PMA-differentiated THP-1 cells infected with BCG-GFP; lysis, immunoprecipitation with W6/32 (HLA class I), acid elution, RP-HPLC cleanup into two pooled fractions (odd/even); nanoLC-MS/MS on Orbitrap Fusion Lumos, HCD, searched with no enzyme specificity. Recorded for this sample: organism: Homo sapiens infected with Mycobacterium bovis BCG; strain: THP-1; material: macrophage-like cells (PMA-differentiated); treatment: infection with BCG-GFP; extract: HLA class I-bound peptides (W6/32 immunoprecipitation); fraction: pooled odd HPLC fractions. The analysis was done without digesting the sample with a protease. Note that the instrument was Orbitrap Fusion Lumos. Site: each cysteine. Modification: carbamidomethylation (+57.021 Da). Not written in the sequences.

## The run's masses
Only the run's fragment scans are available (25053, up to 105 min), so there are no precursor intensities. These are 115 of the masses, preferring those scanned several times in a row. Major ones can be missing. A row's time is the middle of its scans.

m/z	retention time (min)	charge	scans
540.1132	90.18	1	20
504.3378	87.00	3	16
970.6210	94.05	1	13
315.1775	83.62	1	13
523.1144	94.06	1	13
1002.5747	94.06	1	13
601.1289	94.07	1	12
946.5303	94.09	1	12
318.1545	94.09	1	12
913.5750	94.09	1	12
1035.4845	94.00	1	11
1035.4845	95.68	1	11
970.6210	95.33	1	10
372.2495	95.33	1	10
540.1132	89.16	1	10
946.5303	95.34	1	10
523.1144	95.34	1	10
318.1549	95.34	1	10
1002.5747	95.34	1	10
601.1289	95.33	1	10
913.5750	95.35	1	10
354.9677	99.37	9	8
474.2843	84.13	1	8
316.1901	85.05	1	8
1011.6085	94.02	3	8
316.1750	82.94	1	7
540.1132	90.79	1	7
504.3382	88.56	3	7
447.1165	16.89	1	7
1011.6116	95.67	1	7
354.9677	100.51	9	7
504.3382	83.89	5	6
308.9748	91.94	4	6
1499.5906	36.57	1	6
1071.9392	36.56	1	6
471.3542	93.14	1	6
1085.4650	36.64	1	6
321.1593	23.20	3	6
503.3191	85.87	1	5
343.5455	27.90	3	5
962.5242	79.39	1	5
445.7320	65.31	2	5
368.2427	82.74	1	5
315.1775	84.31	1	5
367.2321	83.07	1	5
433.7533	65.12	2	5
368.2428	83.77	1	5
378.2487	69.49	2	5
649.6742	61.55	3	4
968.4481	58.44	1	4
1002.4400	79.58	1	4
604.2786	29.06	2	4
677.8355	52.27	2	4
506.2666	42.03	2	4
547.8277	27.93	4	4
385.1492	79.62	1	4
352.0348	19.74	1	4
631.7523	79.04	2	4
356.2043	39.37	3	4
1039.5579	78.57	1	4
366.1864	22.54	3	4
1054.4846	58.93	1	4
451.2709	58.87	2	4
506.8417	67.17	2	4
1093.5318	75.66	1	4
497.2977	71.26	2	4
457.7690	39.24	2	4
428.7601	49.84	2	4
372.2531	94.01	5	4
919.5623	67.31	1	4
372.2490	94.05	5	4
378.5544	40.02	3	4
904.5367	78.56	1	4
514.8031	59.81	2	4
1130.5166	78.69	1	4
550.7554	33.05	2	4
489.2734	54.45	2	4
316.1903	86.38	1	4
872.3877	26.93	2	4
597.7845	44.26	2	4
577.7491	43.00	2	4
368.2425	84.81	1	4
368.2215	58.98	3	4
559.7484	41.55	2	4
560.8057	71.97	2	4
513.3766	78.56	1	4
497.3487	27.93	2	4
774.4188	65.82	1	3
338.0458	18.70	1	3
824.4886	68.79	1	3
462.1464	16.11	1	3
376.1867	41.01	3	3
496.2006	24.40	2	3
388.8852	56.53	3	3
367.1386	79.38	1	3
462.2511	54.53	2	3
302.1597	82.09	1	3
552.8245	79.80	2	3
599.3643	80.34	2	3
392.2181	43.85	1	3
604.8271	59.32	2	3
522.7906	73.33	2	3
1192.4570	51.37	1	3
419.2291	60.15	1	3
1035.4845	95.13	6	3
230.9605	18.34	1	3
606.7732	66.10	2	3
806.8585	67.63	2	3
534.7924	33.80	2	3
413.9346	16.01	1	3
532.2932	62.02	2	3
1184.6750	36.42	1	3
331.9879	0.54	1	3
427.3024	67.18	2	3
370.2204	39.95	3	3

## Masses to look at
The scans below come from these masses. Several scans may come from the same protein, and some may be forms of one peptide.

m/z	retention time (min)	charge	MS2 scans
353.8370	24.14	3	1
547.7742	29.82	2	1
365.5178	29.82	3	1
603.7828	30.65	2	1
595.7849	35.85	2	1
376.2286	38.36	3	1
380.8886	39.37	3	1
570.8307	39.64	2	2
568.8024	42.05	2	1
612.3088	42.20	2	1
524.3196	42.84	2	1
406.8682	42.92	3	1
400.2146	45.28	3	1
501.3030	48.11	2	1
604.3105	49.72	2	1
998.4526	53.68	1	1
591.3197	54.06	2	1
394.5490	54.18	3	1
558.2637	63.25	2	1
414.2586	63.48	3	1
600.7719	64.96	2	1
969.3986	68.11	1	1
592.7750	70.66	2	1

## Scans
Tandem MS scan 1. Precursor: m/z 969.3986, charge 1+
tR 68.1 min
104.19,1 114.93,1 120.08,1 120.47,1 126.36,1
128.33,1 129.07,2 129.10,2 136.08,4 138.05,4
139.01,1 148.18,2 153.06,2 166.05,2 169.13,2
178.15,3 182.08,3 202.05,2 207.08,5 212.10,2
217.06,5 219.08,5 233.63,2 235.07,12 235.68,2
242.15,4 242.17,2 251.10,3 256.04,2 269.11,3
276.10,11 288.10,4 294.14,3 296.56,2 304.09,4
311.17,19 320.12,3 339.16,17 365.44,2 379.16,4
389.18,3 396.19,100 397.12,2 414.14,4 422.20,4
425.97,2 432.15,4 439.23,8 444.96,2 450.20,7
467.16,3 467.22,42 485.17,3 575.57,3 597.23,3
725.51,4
Ion assignments: 129.07: int(GA); 136.08: Imm-Y; 182.08: y1; 207.08: int(M[Oxidation]S-28); 217.06: int(M[Oxidation]S-18); 219.08: int(AM[Oxidation]); 235.07: int(M[Oxidation]S); 242.15: int(IGA); 251.10: y2-18; 269.11: y2; 276.10: int(GAM[Oxidation]); 311.17: a3; 339.16: b3; 379.16: b4-17; 389.18: int(IGAM[Oxidation]); 396.19: b4; 439.23: a5; 450.20: b5-17; 467.22: b5; 485.17: y4-18; 597.23: b6-17
Likeliest peptide: [Gln->pyro-Glu]-QNIGAM[Oxidation]SSY
Match confidence: 99%

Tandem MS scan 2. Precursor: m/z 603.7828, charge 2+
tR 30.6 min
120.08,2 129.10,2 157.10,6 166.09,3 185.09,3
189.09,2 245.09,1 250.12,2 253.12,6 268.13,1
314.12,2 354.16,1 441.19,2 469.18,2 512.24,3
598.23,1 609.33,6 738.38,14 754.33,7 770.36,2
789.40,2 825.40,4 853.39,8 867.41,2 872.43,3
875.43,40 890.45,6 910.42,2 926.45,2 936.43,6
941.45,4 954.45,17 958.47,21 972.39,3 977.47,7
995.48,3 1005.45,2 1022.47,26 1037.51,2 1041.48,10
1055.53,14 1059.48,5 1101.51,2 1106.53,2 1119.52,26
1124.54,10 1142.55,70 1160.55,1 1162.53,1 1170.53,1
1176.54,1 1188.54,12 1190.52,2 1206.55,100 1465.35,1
Ion assignments: 120.08: Imm-F; 157.10: a2; 166.09: y1; 185.09: b2; 253.12: y2; 268.13: b3-64; 314.12: b3-18; 354.16: y3; 441.19: a4; 469.18: b4; 512.24: b9-18^2; 598.23: b5; 609.33: y5; 738.38: y6; 754.33: b6; 789.40: b7-64; 825.40: a7; 853.39: b7; 875.43: y7; 890.45: b8-64; 926.45: a8; 936.43: b8-18; 954.45: b8; 958.47: y8-64; 1022.47: y8; 1041.48: b9; 1055.53: y9-64; 1101.51: y9-18; 1119.52: y9; 1206.55: precursor
Likeliest peptide: SPM[Oxidation]HERVTSF
Match confidence: 99%

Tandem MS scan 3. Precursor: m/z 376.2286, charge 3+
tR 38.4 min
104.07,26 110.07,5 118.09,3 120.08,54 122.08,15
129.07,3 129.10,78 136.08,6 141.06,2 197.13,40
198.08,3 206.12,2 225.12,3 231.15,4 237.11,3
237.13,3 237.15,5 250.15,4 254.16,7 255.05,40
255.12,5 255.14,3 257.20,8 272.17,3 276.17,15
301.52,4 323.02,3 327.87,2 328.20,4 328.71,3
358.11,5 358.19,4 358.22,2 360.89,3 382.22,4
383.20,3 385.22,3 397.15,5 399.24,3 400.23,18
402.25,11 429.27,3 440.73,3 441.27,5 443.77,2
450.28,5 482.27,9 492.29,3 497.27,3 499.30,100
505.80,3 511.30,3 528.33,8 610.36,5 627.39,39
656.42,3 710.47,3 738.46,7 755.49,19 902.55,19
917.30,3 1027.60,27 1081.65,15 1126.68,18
Ion assignments: 118.09: y1; 120.08: Imm-F; 197.13: a2; 225.12: b2; 250.15: y4^2; 254.16: int(PR); 257.20: int(KK); 276.17: int(FK); 301.52: y7^3; 382.22: int(PRQ); 385.22: y3-17; 402.25: y3; 441.27: b7^2; 482.27: b4-18; 499.30: y4; 610.36: b5-18; 627.39: y5; 738.46: y6-17; 755.49: y6; 902.55: y7
Likeliest peptide: [Gln->pyro-Glu]-QLFKKPRQV
Match confidence: 99%

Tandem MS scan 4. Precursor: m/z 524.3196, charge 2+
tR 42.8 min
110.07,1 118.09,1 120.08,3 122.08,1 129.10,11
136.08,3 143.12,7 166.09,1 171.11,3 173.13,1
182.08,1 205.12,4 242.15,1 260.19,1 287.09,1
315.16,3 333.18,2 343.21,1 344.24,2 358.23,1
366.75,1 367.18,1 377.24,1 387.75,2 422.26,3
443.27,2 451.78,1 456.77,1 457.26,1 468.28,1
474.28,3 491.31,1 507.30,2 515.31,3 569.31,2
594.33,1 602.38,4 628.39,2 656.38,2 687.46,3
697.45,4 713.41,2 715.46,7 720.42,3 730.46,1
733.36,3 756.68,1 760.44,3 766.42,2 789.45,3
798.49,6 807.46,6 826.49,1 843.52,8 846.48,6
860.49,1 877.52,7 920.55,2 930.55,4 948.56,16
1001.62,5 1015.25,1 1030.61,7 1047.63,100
Ion assignments: 118.09: y1; 120.08: Imm-F; 143.12: a2; 171.11: b2; 205.12: y2; 315.16: y3-18; 333.18: y3; 358.23: b6^2; 422.26: b7^2; 456.77: b8-18^2; 474.28: b4; 515.31: precursor-18^2; 602.38: b5; 687.46: a6; 697.45: b6-18; 715.46: b6; 730.46: y6; 826.49: b7-17; 843.52: b7; 860.49: y7-17; 877.52: y7; 930.55: b8; 1047.63: precursor
Likeliest peptide: GLFRKIQSV
Match confidence: 99%

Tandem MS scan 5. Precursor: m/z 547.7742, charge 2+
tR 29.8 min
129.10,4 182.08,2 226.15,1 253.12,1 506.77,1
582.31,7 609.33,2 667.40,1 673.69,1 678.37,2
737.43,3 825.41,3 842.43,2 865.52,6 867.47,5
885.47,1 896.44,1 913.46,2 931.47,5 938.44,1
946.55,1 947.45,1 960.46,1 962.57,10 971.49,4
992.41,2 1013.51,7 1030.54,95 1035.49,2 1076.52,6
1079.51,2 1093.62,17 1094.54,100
Ion assignments: 182.08: y1; 253.12: y2; 582.31: b5; 678.37: b6-17; 825.41: b7-17; 842.43: b7; 885.47: a8; 896.44: b8-17; 913.46: b8; 938.44: y8; 1094.54: precursor
Likeliest peptide: RPRGDLM[Oxidation]AY
Match confidence: 90%

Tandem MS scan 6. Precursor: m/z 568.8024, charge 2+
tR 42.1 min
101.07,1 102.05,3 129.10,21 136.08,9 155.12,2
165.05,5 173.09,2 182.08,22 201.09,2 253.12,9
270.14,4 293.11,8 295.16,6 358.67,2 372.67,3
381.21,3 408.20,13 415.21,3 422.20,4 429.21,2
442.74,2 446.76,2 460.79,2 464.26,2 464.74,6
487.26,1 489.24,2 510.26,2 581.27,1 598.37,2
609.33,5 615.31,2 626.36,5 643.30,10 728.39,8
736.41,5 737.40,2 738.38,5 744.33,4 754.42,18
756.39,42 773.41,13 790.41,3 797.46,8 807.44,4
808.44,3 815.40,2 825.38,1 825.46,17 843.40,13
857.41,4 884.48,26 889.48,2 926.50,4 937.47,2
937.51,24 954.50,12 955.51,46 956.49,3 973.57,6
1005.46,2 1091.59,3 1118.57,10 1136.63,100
Ion assignments: 102.05: a1; 136.08: Imm-Y; 182.08: y1; 253.12: y2; 381.21: y3; 442.74: b7^2; 446.76: y7^2; 615.31: a5; 643.30: b5; 728.39: a6; 738.38: b6-18; 756.39: b6; 884.48: b7; 937.51: b8-18
Likeliest peptide: EDRELLKAY
Match confidence: 95%

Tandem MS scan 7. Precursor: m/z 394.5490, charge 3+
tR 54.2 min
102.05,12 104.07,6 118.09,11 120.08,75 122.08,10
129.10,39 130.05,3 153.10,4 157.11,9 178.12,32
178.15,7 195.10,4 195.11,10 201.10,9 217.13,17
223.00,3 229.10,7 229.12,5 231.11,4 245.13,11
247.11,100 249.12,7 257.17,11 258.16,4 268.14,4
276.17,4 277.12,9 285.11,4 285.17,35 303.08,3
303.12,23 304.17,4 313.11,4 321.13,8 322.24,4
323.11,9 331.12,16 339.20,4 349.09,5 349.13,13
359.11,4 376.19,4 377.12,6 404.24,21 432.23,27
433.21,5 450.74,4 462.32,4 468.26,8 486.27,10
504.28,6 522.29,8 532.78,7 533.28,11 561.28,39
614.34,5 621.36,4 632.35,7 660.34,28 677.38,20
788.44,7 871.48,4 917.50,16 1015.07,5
Ion assignments: 102.05: Imm-E; 118.09: y1; 120.08: Imm-F; 229.12: y2-18; 257.17: a2; 268.14: b2-17; 285.17: b2; 376.19: y3-18; 404.24: a3; 432.23: b3; 468.26: b7^2; 504.28: y4-18; 522.29: y4; 532.78: b8^2; 533.28: a4; 561.28: b4; 621.36: y5; 632.35: a5; 660.34: b5; 788.44: b6; 917.50: b7-18
Likeliest peptide: RQFEVKFEV
Match confidence: 99%

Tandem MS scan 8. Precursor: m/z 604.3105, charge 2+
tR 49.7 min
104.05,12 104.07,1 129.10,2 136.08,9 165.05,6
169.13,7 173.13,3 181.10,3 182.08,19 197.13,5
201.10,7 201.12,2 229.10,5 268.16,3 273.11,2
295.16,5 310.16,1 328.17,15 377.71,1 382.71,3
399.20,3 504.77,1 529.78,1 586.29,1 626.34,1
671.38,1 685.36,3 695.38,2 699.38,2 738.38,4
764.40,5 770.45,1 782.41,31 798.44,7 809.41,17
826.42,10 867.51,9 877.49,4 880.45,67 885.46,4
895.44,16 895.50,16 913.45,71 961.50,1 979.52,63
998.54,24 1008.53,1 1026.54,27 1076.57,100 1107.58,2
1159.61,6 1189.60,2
Ion assignments: 104.05: Imm-M; 136.08: Imm-Y; 169.13: int(PV-28); 173.13: int(SI-28); 182.08: y1; 197.13: int(PV); 201.10: a2; 201.12: int(SI); 229.10: b2; 268.16: int(PVA); 295.16: y2; 310.16: b3-18; 328.17: b3; 399.20: b4; 504.77: b10-18^2; 529.78: y10-18^2; 626.34: b6; 738.38: y6; 809.41: y7; 826.42: b8; 880.45: y8; 885.46: a9; 895.44: b9-18; 913.45: b9; 961.50: y9-18; 979.52: y9; 998.54: a10; 1008.53: b10-18; 1026.54: b10; 1076.57: y10
Likeliest peptide: MPVAAREASIY
Match confidence: 99%

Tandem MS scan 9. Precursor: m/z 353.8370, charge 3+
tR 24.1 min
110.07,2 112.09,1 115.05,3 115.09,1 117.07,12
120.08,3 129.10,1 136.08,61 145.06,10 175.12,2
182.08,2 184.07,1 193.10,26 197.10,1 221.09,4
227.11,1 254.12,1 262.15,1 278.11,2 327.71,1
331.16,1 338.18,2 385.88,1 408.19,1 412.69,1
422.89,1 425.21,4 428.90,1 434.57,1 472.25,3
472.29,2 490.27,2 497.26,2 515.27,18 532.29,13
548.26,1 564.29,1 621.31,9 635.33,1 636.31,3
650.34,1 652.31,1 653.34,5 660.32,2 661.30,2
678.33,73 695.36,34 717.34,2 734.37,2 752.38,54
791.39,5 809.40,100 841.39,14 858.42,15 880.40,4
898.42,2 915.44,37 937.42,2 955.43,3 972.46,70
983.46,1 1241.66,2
Ion assignments: 112.09: Imm-R-17; 115.05: int(GG); 117.07: a2; 136.08: Imm-Y; 145.06: b2; 182.08: y1; 184.07: b3-18; 193.10: int(GY-28); 221.09: int(GY); 278.11: int(GGY); 338.18: y2; 408.19: y3-17; 425.21: y3; 564.29: y4-17; 621.31: y5-17; 678.33: y6-17; 695.36: y6; 841.39: y7-17; 858.42: y7; 898.42: y8-17; 915.44: y8; 955.43: y9-17; 972.46: y9
Likeliest peptide: SGGYGGRSRY
Match confidence: 99%

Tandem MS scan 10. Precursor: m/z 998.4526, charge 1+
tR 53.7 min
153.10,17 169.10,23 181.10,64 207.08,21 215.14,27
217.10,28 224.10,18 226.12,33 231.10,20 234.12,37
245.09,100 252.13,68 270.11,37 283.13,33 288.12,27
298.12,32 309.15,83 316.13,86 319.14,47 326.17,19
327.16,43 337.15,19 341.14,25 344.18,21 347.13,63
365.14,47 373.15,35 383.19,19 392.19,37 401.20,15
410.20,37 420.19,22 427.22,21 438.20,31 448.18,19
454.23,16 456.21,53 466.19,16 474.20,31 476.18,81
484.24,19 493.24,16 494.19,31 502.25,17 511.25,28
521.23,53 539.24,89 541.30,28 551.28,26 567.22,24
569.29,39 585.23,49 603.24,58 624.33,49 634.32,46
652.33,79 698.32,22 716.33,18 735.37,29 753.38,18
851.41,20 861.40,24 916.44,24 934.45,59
Ion assignments: 181.10: b2-64; 217.10: a2; 226.12: int(PAG); 245.09: b2; 252.13: b3-64; 270.11: int(GTE-18); 283.13: y2; 288.12: int(GTE); 309.15: b4-64; 316.13: b3; 326.17: int(TEL-18); 327.16: int(PAGT); 344.18: int(TEL); 373.15: b4; 401.20: int(GTEL); 410.20: b5-64; 456.21: int(PAGTE); 474.20: b5; 539.24: b6-64; 569.29: int(PAGTEL); 585.23: b6-18; 603.24: b6; 652.33: b7-64; 698.32: b7-18; 716.33: b7; 753.38: b8-64; 851.41: y8; 934.45: precursor-64
Likeliest peptide: M[Oxidation]PAGTELTY
Match confidence: 99%

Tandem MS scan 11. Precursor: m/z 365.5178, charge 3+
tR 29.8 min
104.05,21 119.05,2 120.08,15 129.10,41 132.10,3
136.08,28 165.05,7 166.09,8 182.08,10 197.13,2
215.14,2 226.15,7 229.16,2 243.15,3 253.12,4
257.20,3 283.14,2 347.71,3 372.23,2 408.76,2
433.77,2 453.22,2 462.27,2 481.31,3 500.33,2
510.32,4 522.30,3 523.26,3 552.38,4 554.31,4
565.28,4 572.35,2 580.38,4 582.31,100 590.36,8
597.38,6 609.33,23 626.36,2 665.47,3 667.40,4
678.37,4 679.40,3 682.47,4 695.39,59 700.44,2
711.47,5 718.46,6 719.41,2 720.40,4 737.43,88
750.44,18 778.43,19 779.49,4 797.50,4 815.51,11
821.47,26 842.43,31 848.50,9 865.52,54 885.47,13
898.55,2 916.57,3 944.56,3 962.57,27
Same neutral mass as scan 5, at another charge and at about the same time. Recurring here: scan 5's b5, b7, y1 and y2.
Ion assignments: 104.05: Imm-M; 136.08: Imm-Y; 182.08: y1; 253.12: y2; 283.14: b5-17^2; 554.31: a5; 565.28: b5-17; 582.31: b5; 667.40: a6; 678.37: b6-17; 695.39: b6; 778.43: b7-64; 842.43: b7
Likeliest peptide: RPRGDLM[Oxidation]AY
Match confidence: 95%

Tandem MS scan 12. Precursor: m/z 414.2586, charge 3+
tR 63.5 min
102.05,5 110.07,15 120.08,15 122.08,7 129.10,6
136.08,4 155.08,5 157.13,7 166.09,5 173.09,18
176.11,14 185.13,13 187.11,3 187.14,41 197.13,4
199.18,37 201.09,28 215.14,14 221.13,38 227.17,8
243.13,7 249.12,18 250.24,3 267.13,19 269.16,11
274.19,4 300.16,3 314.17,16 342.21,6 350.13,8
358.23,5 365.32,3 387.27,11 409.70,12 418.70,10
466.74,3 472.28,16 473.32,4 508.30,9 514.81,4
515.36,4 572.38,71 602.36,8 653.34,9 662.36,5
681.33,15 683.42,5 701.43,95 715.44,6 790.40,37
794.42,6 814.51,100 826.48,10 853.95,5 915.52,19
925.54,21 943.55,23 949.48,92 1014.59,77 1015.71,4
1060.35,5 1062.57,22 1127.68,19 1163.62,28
Ion assignments: 102.05: Imm-E; 157.13: int(LA-28); 173.09: int(AE-28); 185.13: int(LA); 199.18: a2; 201.09: int(AE); 215.14: int(EL-28); 227.17: b2; 243.13: int(EL); 274.19: y2; 300.16: int(LEG); 314.17: int(LAE); 342.21: y6-18^2; 387.27: y3; 472.28: y8^2; 515.36: y4; 572.38: y5; 683.42: y6-18; 701.43: y6; 814.51: y7; 925.54: y8-18; 943.55: y8; 1014.59: y9; 1127.68: y10
Likeliest peptide: LLAELEGKLRV
Match confidence: 99%

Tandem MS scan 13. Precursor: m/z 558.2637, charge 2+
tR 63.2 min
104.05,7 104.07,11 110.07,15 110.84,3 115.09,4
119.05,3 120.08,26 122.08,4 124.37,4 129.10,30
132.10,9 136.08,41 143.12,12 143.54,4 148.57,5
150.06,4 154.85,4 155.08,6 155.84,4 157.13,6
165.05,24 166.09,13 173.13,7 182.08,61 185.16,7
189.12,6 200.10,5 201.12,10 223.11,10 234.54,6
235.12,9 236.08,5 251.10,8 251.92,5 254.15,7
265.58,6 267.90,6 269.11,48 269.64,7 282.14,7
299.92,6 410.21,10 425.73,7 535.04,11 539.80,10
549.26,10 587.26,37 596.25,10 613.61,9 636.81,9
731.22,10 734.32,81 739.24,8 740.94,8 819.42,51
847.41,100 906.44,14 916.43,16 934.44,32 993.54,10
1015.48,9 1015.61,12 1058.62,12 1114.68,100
Ion assignments: nothing assigned
Likeliest peptide: no peptide assigned

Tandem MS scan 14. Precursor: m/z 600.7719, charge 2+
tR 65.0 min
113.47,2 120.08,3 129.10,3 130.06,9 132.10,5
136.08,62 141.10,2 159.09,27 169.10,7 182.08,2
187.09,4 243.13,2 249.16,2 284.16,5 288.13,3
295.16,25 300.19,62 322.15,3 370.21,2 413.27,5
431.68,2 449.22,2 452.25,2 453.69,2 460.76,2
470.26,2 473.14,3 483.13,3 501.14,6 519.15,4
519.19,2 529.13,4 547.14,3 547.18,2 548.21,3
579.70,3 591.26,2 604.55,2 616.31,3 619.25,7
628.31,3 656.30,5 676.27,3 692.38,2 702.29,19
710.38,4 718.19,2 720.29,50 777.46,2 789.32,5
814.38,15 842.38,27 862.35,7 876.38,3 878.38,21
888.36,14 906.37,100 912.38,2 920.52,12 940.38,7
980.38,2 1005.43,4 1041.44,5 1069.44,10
Ion assignments: 132.10: y1; 136.08: Imm-Y; 159.09: Imm-W; 288.13: int(TW); 295.16: y2; 453.69: b7^2; 548.21: b4; 591.26: a5; 619.25: b5; 656.30: b6-64; 702.29: b6-18; 720.29: b6; 842.38: b7-64; 878.38: a7; 888.36: b7-18; 906.37: b7; 1005.43: b8-64; 1041.44: a8; 1069.44: b8
Likeliest peptide: RM[Oxidation]DEATWYL
Match confidence: 98%

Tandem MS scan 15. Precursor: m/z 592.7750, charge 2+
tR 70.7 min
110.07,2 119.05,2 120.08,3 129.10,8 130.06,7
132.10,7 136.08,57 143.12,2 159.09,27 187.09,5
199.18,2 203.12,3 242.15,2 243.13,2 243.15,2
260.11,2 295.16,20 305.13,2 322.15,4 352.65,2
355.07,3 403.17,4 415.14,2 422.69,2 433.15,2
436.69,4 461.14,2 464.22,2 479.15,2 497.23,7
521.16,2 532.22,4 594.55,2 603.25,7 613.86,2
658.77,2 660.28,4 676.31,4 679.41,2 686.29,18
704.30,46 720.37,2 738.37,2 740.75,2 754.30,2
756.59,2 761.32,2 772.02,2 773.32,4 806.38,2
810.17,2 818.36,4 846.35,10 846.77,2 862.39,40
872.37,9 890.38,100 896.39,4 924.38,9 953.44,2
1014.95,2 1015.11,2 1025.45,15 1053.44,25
Against scan 14, this peptide measures about 15.99 Da lighter. The peaks in common include that scan's y1 and y2. Moved by the same mass: that scan's b4 to 532.22, b5 to 603.25, b6 to 704.30, b7 to 890.38, b8 to 1053.44.
Ion assignments: 132.10: y1; 136.08: Imm-Y; 159.09: Imm-W; 295.16: y2; 352.65: b6^2; 403.17: b3; 436.69: b7-18^2; 532.22: b4; 603.25: b5; 676.31: a6; 686.29: b6-18; 704.30: b6; 862.39: a7; 872.37: b7-18; 890.38: b7; 1025.45: a8; 1053.44: b8
Likeliest peptide: RMDEATWYL
Match confidence: 99%

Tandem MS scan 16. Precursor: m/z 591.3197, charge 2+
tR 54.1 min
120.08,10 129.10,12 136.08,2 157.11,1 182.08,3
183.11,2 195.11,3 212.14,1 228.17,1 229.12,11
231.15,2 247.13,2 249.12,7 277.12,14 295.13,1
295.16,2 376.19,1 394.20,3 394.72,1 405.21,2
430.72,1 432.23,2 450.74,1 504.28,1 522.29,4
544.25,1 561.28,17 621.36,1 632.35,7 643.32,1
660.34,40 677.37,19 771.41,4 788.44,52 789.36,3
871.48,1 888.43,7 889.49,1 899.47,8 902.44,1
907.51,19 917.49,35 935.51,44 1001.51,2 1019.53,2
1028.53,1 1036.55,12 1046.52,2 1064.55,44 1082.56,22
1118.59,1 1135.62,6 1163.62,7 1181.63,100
The same neutral mass as scan 7, at another charge and at about the same time. The peaks in common include scan 7's b3, b4, b5, b6, y4 and y5.
Ion assignments: 120.08: Imm-F; 228.17: int(VK); 229.12: y2-18; 247.13: y2; 249.12: int(FE-28); 277.12: int(FE); 376.19: y3-18; 394.20: y3; 394.72: b6^2; 405.21: int(KFE); 432.23: b3; 504.28: y4-18; 522.29: y4; 544.25: b4-17; 561.28: b4; 621.36: y5; 632.35: a5; 643.32: b5-17; 660.34: b5; 771.41: b6-17; 788.44: b6; 907.51: a7; 917.49: b7-18; 935.51: b7; 1036.55: a8; 1064.55: b8; 1181.63: precursor
Likeliest peptide: RQFEVKFEV
Match confidence: 99%

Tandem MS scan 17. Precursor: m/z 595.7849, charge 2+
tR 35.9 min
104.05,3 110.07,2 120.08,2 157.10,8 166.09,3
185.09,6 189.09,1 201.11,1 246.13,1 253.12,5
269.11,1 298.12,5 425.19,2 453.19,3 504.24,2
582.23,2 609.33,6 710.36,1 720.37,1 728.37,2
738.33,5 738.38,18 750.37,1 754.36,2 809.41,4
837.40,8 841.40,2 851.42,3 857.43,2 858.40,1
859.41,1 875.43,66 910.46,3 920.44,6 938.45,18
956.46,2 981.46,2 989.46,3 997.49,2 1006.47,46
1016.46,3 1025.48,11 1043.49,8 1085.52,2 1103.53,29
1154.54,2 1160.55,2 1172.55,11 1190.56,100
Relative to scan 2, the neutral mass is about 16.00 Da lighter. The peaks in common include that scan's b2, y1, y2, y5, y6 and y7. Shifted by that mass: that scan's b4 to 453.19, b5 to 582.23, b6 to 738.33, b7 to 837.40, b8 to 938.45.
Ion assignments: 104.05: Imm-M; 110.07: Imm-H; 120.08: Imm-F; 157.10: a2; 166.09: y1; 185.09: b2; 189.09: int(TS); 253.12: y2; 269.11: int(MH); 298.12: b3-18; 425.19: a4; 453.19: b4; 504.24: b9-18^2; 582.23: b5; 609.33: y5; 720.37: y6-18; 738.33: b6; 738.38: y6; 750.37: int(PMHERV); 809.41: a7; 837.40: b7; 857.43: y7-18; 858.40: y7-17; 875.43: y7; 910.46: a8; 920.44: b8-18; 938.45: b8; 997.49: a9; 1006.47: y8; 1025.48: b9; 1085.52: y9-18; 1103.53: y9; 1190.56: precursor
Likeliest peptide: SPMHERVTSF
Match confidence: 99%

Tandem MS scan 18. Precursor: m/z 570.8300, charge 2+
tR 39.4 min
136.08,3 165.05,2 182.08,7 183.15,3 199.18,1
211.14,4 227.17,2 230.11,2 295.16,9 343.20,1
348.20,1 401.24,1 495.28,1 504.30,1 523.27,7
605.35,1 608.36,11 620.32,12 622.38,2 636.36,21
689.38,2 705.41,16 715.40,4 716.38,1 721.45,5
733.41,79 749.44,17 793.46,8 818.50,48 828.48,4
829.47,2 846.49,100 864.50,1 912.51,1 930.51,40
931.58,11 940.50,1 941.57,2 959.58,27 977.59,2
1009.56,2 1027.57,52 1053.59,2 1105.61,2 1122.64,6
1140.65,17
Ion assignments: 136.08: Imm-Y; 182.08: y1; 183.15: a2; 199.18: int(IL-28); 211.14: b2; 227.17: int(IL); 230.11: int(TQ); 295.16: y2; 343.20: int(TQI); 348.20: b3; 504.30: b4; 523.27: int(HRTQ); 605.35: b5; 620.32: y5-17; 705.41: a6; 715.40: b6-18; 716.38: b6-17; 733.41: b6; 793.46: y6; 818.50: a7; 828.48: b7-18; 829.47: b7-17; 846.49: b7; 912.51: y7-18; 930.51: y7; 931.58: a8; 941.57: b8-18; 959.58: b8; 1009.56: y8-18; 1027.57: y8; 1140.65: precursor
Likeliest peptide: LPHRTQILY
Match confidence: 99%

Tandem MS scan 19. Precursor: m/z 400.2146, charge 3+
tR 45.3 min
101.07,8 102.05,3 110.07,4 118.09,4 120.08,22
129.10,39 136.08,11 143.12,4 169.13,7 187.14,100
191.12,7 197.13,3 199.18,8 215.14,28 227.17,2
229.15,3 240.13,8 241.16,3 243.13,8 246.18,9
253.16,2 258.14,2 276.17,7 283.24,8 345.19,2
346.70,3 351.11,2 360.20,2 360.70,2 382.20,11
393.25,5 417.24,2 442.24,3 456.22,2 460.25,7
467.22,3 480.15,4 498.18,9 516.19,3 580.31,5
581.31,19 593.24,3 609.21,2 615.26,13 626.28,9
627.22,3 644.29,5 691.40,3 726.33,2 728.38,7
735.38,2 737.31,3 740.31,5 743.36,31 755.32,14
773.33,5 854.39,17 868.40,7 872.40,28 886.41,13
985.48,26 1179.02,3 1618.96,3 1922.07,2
Ion assignments: nothing assigned
Likeliest peptide: unidentified

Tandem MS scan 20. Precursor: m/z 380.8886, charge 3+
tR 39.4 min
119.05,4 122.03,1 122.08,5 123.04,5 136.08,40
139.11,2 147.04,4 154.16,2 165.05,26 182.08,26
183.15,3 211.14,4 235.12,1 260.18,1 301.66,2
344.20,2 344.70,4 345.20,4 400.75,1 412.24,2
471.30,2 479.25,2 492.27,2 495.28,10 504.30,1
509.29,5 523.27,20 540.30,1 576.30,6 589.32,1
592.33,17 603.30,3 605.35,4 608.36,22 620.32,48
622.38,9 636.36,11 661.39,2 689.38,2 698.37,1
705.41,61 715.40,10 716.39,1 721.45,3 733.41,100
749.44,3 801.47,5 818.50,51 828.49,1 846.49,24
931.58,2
Same neutral mass as scan 18, in a different charge state and at about the same time. The peaks in common include scan 18's b2, b4, b5, b6, b7 and y1.
Ion assignments: 136.08: Imm-Y; 182.08: y1; 183.15: a2; 211.14: b2; 235.12: int(PH); 492.27: int(PHRT); 504.30: b4; 523.27: int(HRTQ); 605.35: b5; 620.32: y5-17; 705.41: a6; 715.40: b6-18; 716.39: b6-17; 733.41: b6; 818.50: a7; 828.49: b7-18; 846.49: b7
Likeliest peptide: LPHRTQILY
Match confidence: 99%

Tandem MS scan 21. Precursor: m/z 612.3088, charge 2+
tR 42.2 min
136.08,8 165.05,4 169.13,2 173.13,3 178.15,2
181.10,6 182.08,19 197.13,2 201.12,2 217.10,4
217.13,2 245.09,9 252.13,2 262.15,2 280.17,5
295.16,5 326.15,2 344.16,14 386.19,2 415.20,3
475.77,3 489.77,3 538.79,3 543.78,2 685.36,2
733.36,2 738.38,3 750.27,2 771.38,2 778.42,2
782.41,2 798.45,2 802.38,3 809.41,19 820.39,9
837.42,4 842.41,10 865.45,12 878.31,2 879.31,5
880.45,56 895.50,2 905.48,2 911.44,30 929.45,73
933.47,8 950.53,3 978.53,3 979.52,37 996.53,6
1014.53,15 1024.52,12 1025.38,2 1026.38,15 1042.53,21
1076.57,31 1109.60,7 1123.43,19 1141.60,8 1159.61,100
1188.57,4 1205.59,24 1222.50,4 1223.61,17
Compared with scan 8, the neutral mass is about 16.00 Da heavier. Recurring here: that scan's y1, y2, y6, y7, y8, y9 and y10. Shifted by that mass: scan 8's b2 to 245.09, b3 to 344.16, b4 to 415.20, b8 to 842.41, b9 to 929.45.
Ion assignments: 136.08: Imm-Y; 169.13: int(PV-28); 173.13: int(SI-28); 181.10: b2-64; 182.08: y1; 197.13: int(PV); 201.12: int(SI); 217.10: a2; 245.09: b2; 280.17: b3-64; 295.16: y2; 326.15: b3-18; 344.16: b3; 386.19: b7^2; 415.20: b4; 538.79: y10^2; 738.38: y6; 771.38: b7; 778.42: b8-64; 809.41: y7; 842.41: b8; 865.45: b9-64; 880.45: y8; 911.44: b9-18; 929.45: b9; 978.53: b10-64; 979.52: y9; 1014.53: a10; 1024.52: b10-18; 1042.53: b10; 1076.57: y10; 1223.61: precursor
Likeliest peptide: M[Oxidation]PVAAREASIY
Match confidence: 99%

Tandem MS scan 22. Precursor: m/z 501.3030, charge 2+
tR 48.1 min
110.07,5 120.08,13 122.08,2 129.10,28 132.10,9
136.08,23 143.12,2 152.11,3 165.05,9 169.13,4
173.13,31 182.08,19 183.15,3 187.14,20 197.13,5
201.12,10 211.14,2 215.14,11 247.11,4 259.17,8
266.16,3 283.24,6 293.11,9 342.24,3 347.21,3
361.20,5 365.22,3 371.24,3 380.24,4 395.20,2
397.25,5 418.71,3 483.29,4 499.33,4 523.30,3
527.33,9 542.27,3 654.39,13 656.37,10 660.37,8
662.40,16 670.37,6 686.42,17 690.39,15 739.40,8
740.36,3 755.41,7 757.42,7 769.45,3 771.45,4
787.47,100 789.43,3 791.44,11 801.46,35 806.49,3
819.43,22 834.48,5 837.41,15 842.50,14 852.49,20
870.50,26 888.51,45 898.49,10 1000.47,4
Ion assignments: 132.10: y1; 187.14: a2; 197.13: b2-18; 215.14: b2; 342.24: y3; 660.37: b6; 686.42: y6; 739.40: b7-18; 757.42: b7; 769.45: y7-18; 787.47: y7; 842.50: a8; 852.49: b8-18; 870.50: b8; 888.51: y8
Likeliest peptide: LTTSRTPLL
Match confidence: 99%

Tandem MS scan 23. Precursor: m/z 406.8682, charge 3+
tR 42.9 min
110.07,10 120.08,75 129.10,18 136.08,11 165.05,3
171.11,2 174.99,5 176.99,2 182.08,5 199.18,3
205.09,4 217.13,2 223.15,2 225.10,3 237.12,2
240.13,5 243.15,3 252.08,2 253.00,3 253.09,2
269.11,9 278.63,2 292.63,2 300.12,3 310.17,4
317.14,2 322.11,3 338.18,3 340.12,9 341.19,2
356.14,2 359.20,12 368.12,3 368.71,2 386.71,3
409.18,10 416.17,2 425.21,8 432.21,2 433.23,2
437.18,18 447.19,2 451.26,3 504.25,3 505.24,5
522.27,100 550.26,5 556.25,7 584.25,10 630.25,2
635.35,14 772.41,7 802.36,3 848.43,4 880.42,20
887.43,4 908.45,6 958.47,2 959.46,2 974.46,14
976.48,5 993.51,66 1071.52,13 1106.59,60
Ion assignments: 110.07: Imm-H; 120.08: Imm-F; 136.08: Imm-Y; 182.08: y1; 217.13: a2; 225.10: int(DH-28); 253.09: int(DH); 292.63: b5^2; 300.12: int(PSD); 322.11: int(SDH-18); 338.18: y2; 340.12: int(SDH); 341.19: int(PSR); 386.71: y6^2; 425.21: y3; 432.21: b8-18^2; 437.18: int(PSDH); 447.19: b4; 504.25: y4-18; 505.24: y4-17; 522.27: y4; 550.26: int(PSDHI); 556.25: a5; 584.25: b5; 635.35: y5; 772.41: y6; 887.43: y7; 974.46: y8; 1071.52: y9
Likeliest peptide: FPSDHIPSRY
Match confidence: 99%

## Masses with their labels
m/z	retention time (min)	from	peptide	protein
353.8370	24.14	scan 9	SGGYGGRSRY	HNRNPA2B1
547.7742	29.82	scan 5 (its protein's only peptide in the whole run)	RPRGDLM[Oxidation]AY	MEGF8 (rests on one peptide)
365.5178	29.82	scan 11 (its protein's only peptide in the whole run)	RPRGDLM[Oxidation]AY	MEGF8 (rests on one peptide)
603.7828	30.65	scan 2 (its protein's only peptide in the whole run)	SPM[Oxidation]HERVTSF	KIAA0930 (rests on one peptide)
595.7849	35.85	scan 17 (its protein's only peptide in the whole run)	SPMHERVTSF	KIAA0930 (rests on one peptide)
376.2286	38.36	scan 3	[Gln->pyro-Glu]-QLFKKPRQV	ESS2
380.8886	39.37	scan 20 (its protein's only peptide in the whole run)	LPHRTQILY	TRMT61A (rests on one peptide)
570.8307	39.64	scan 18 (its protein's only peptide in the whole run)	LPHRTQILY	TRMT61A (rests on one peptide)
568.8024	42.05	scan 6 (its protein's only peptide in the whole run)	EDRELLKAY	YTHDC2 (rests on one peptide)
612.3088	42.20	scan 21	M[Oxidation]PVAAREASIY	ATP6V1A
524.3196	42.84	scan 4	GLFRKIQSV	INTS7
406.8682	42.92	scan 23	FPSDHIPSRY	ECPAS
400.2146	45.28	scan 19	unassigned	-
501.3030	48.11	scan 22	LTTSRTPLL	ASH1L
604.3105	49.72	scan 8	MPVAAREASIY	ATP6V1A
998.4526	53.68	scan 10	M[Oxidation]PAGTELTY	ASH1L
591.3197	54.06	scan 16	RQFEVKFEV	OAS3
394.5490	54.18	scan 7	RQFEVKFEV	OAS3
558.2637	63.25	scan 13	unassigned	-
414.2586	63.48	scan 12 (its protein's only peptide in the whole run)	LLAELEGKLRV	TRAF1 (rests on one peptide)
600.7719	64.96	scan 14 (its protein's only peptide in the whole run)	RM[Oxidation]DEATWYL	MAP3K11 (rests on one peptide)
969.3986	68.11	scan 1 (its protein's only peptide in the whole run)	[Gln->pyro-Glu]-QNIGAM[Oxidation]SSY	SLC38A6 (or a close relative) (rests on one peptide)
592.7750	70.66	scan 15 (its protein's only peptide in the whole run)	RMDEATWYL	MAP3K11 (rests on one peptide)

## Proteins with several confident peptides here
- Scans 10 and 22: 2 peptides of Histone-lysine N-methyltransferase ASH1L (ASH1L, Q9NR48, Homo sapiens). These scans cover residues 1453-1461 and 2250-2258 of its 2969 residues.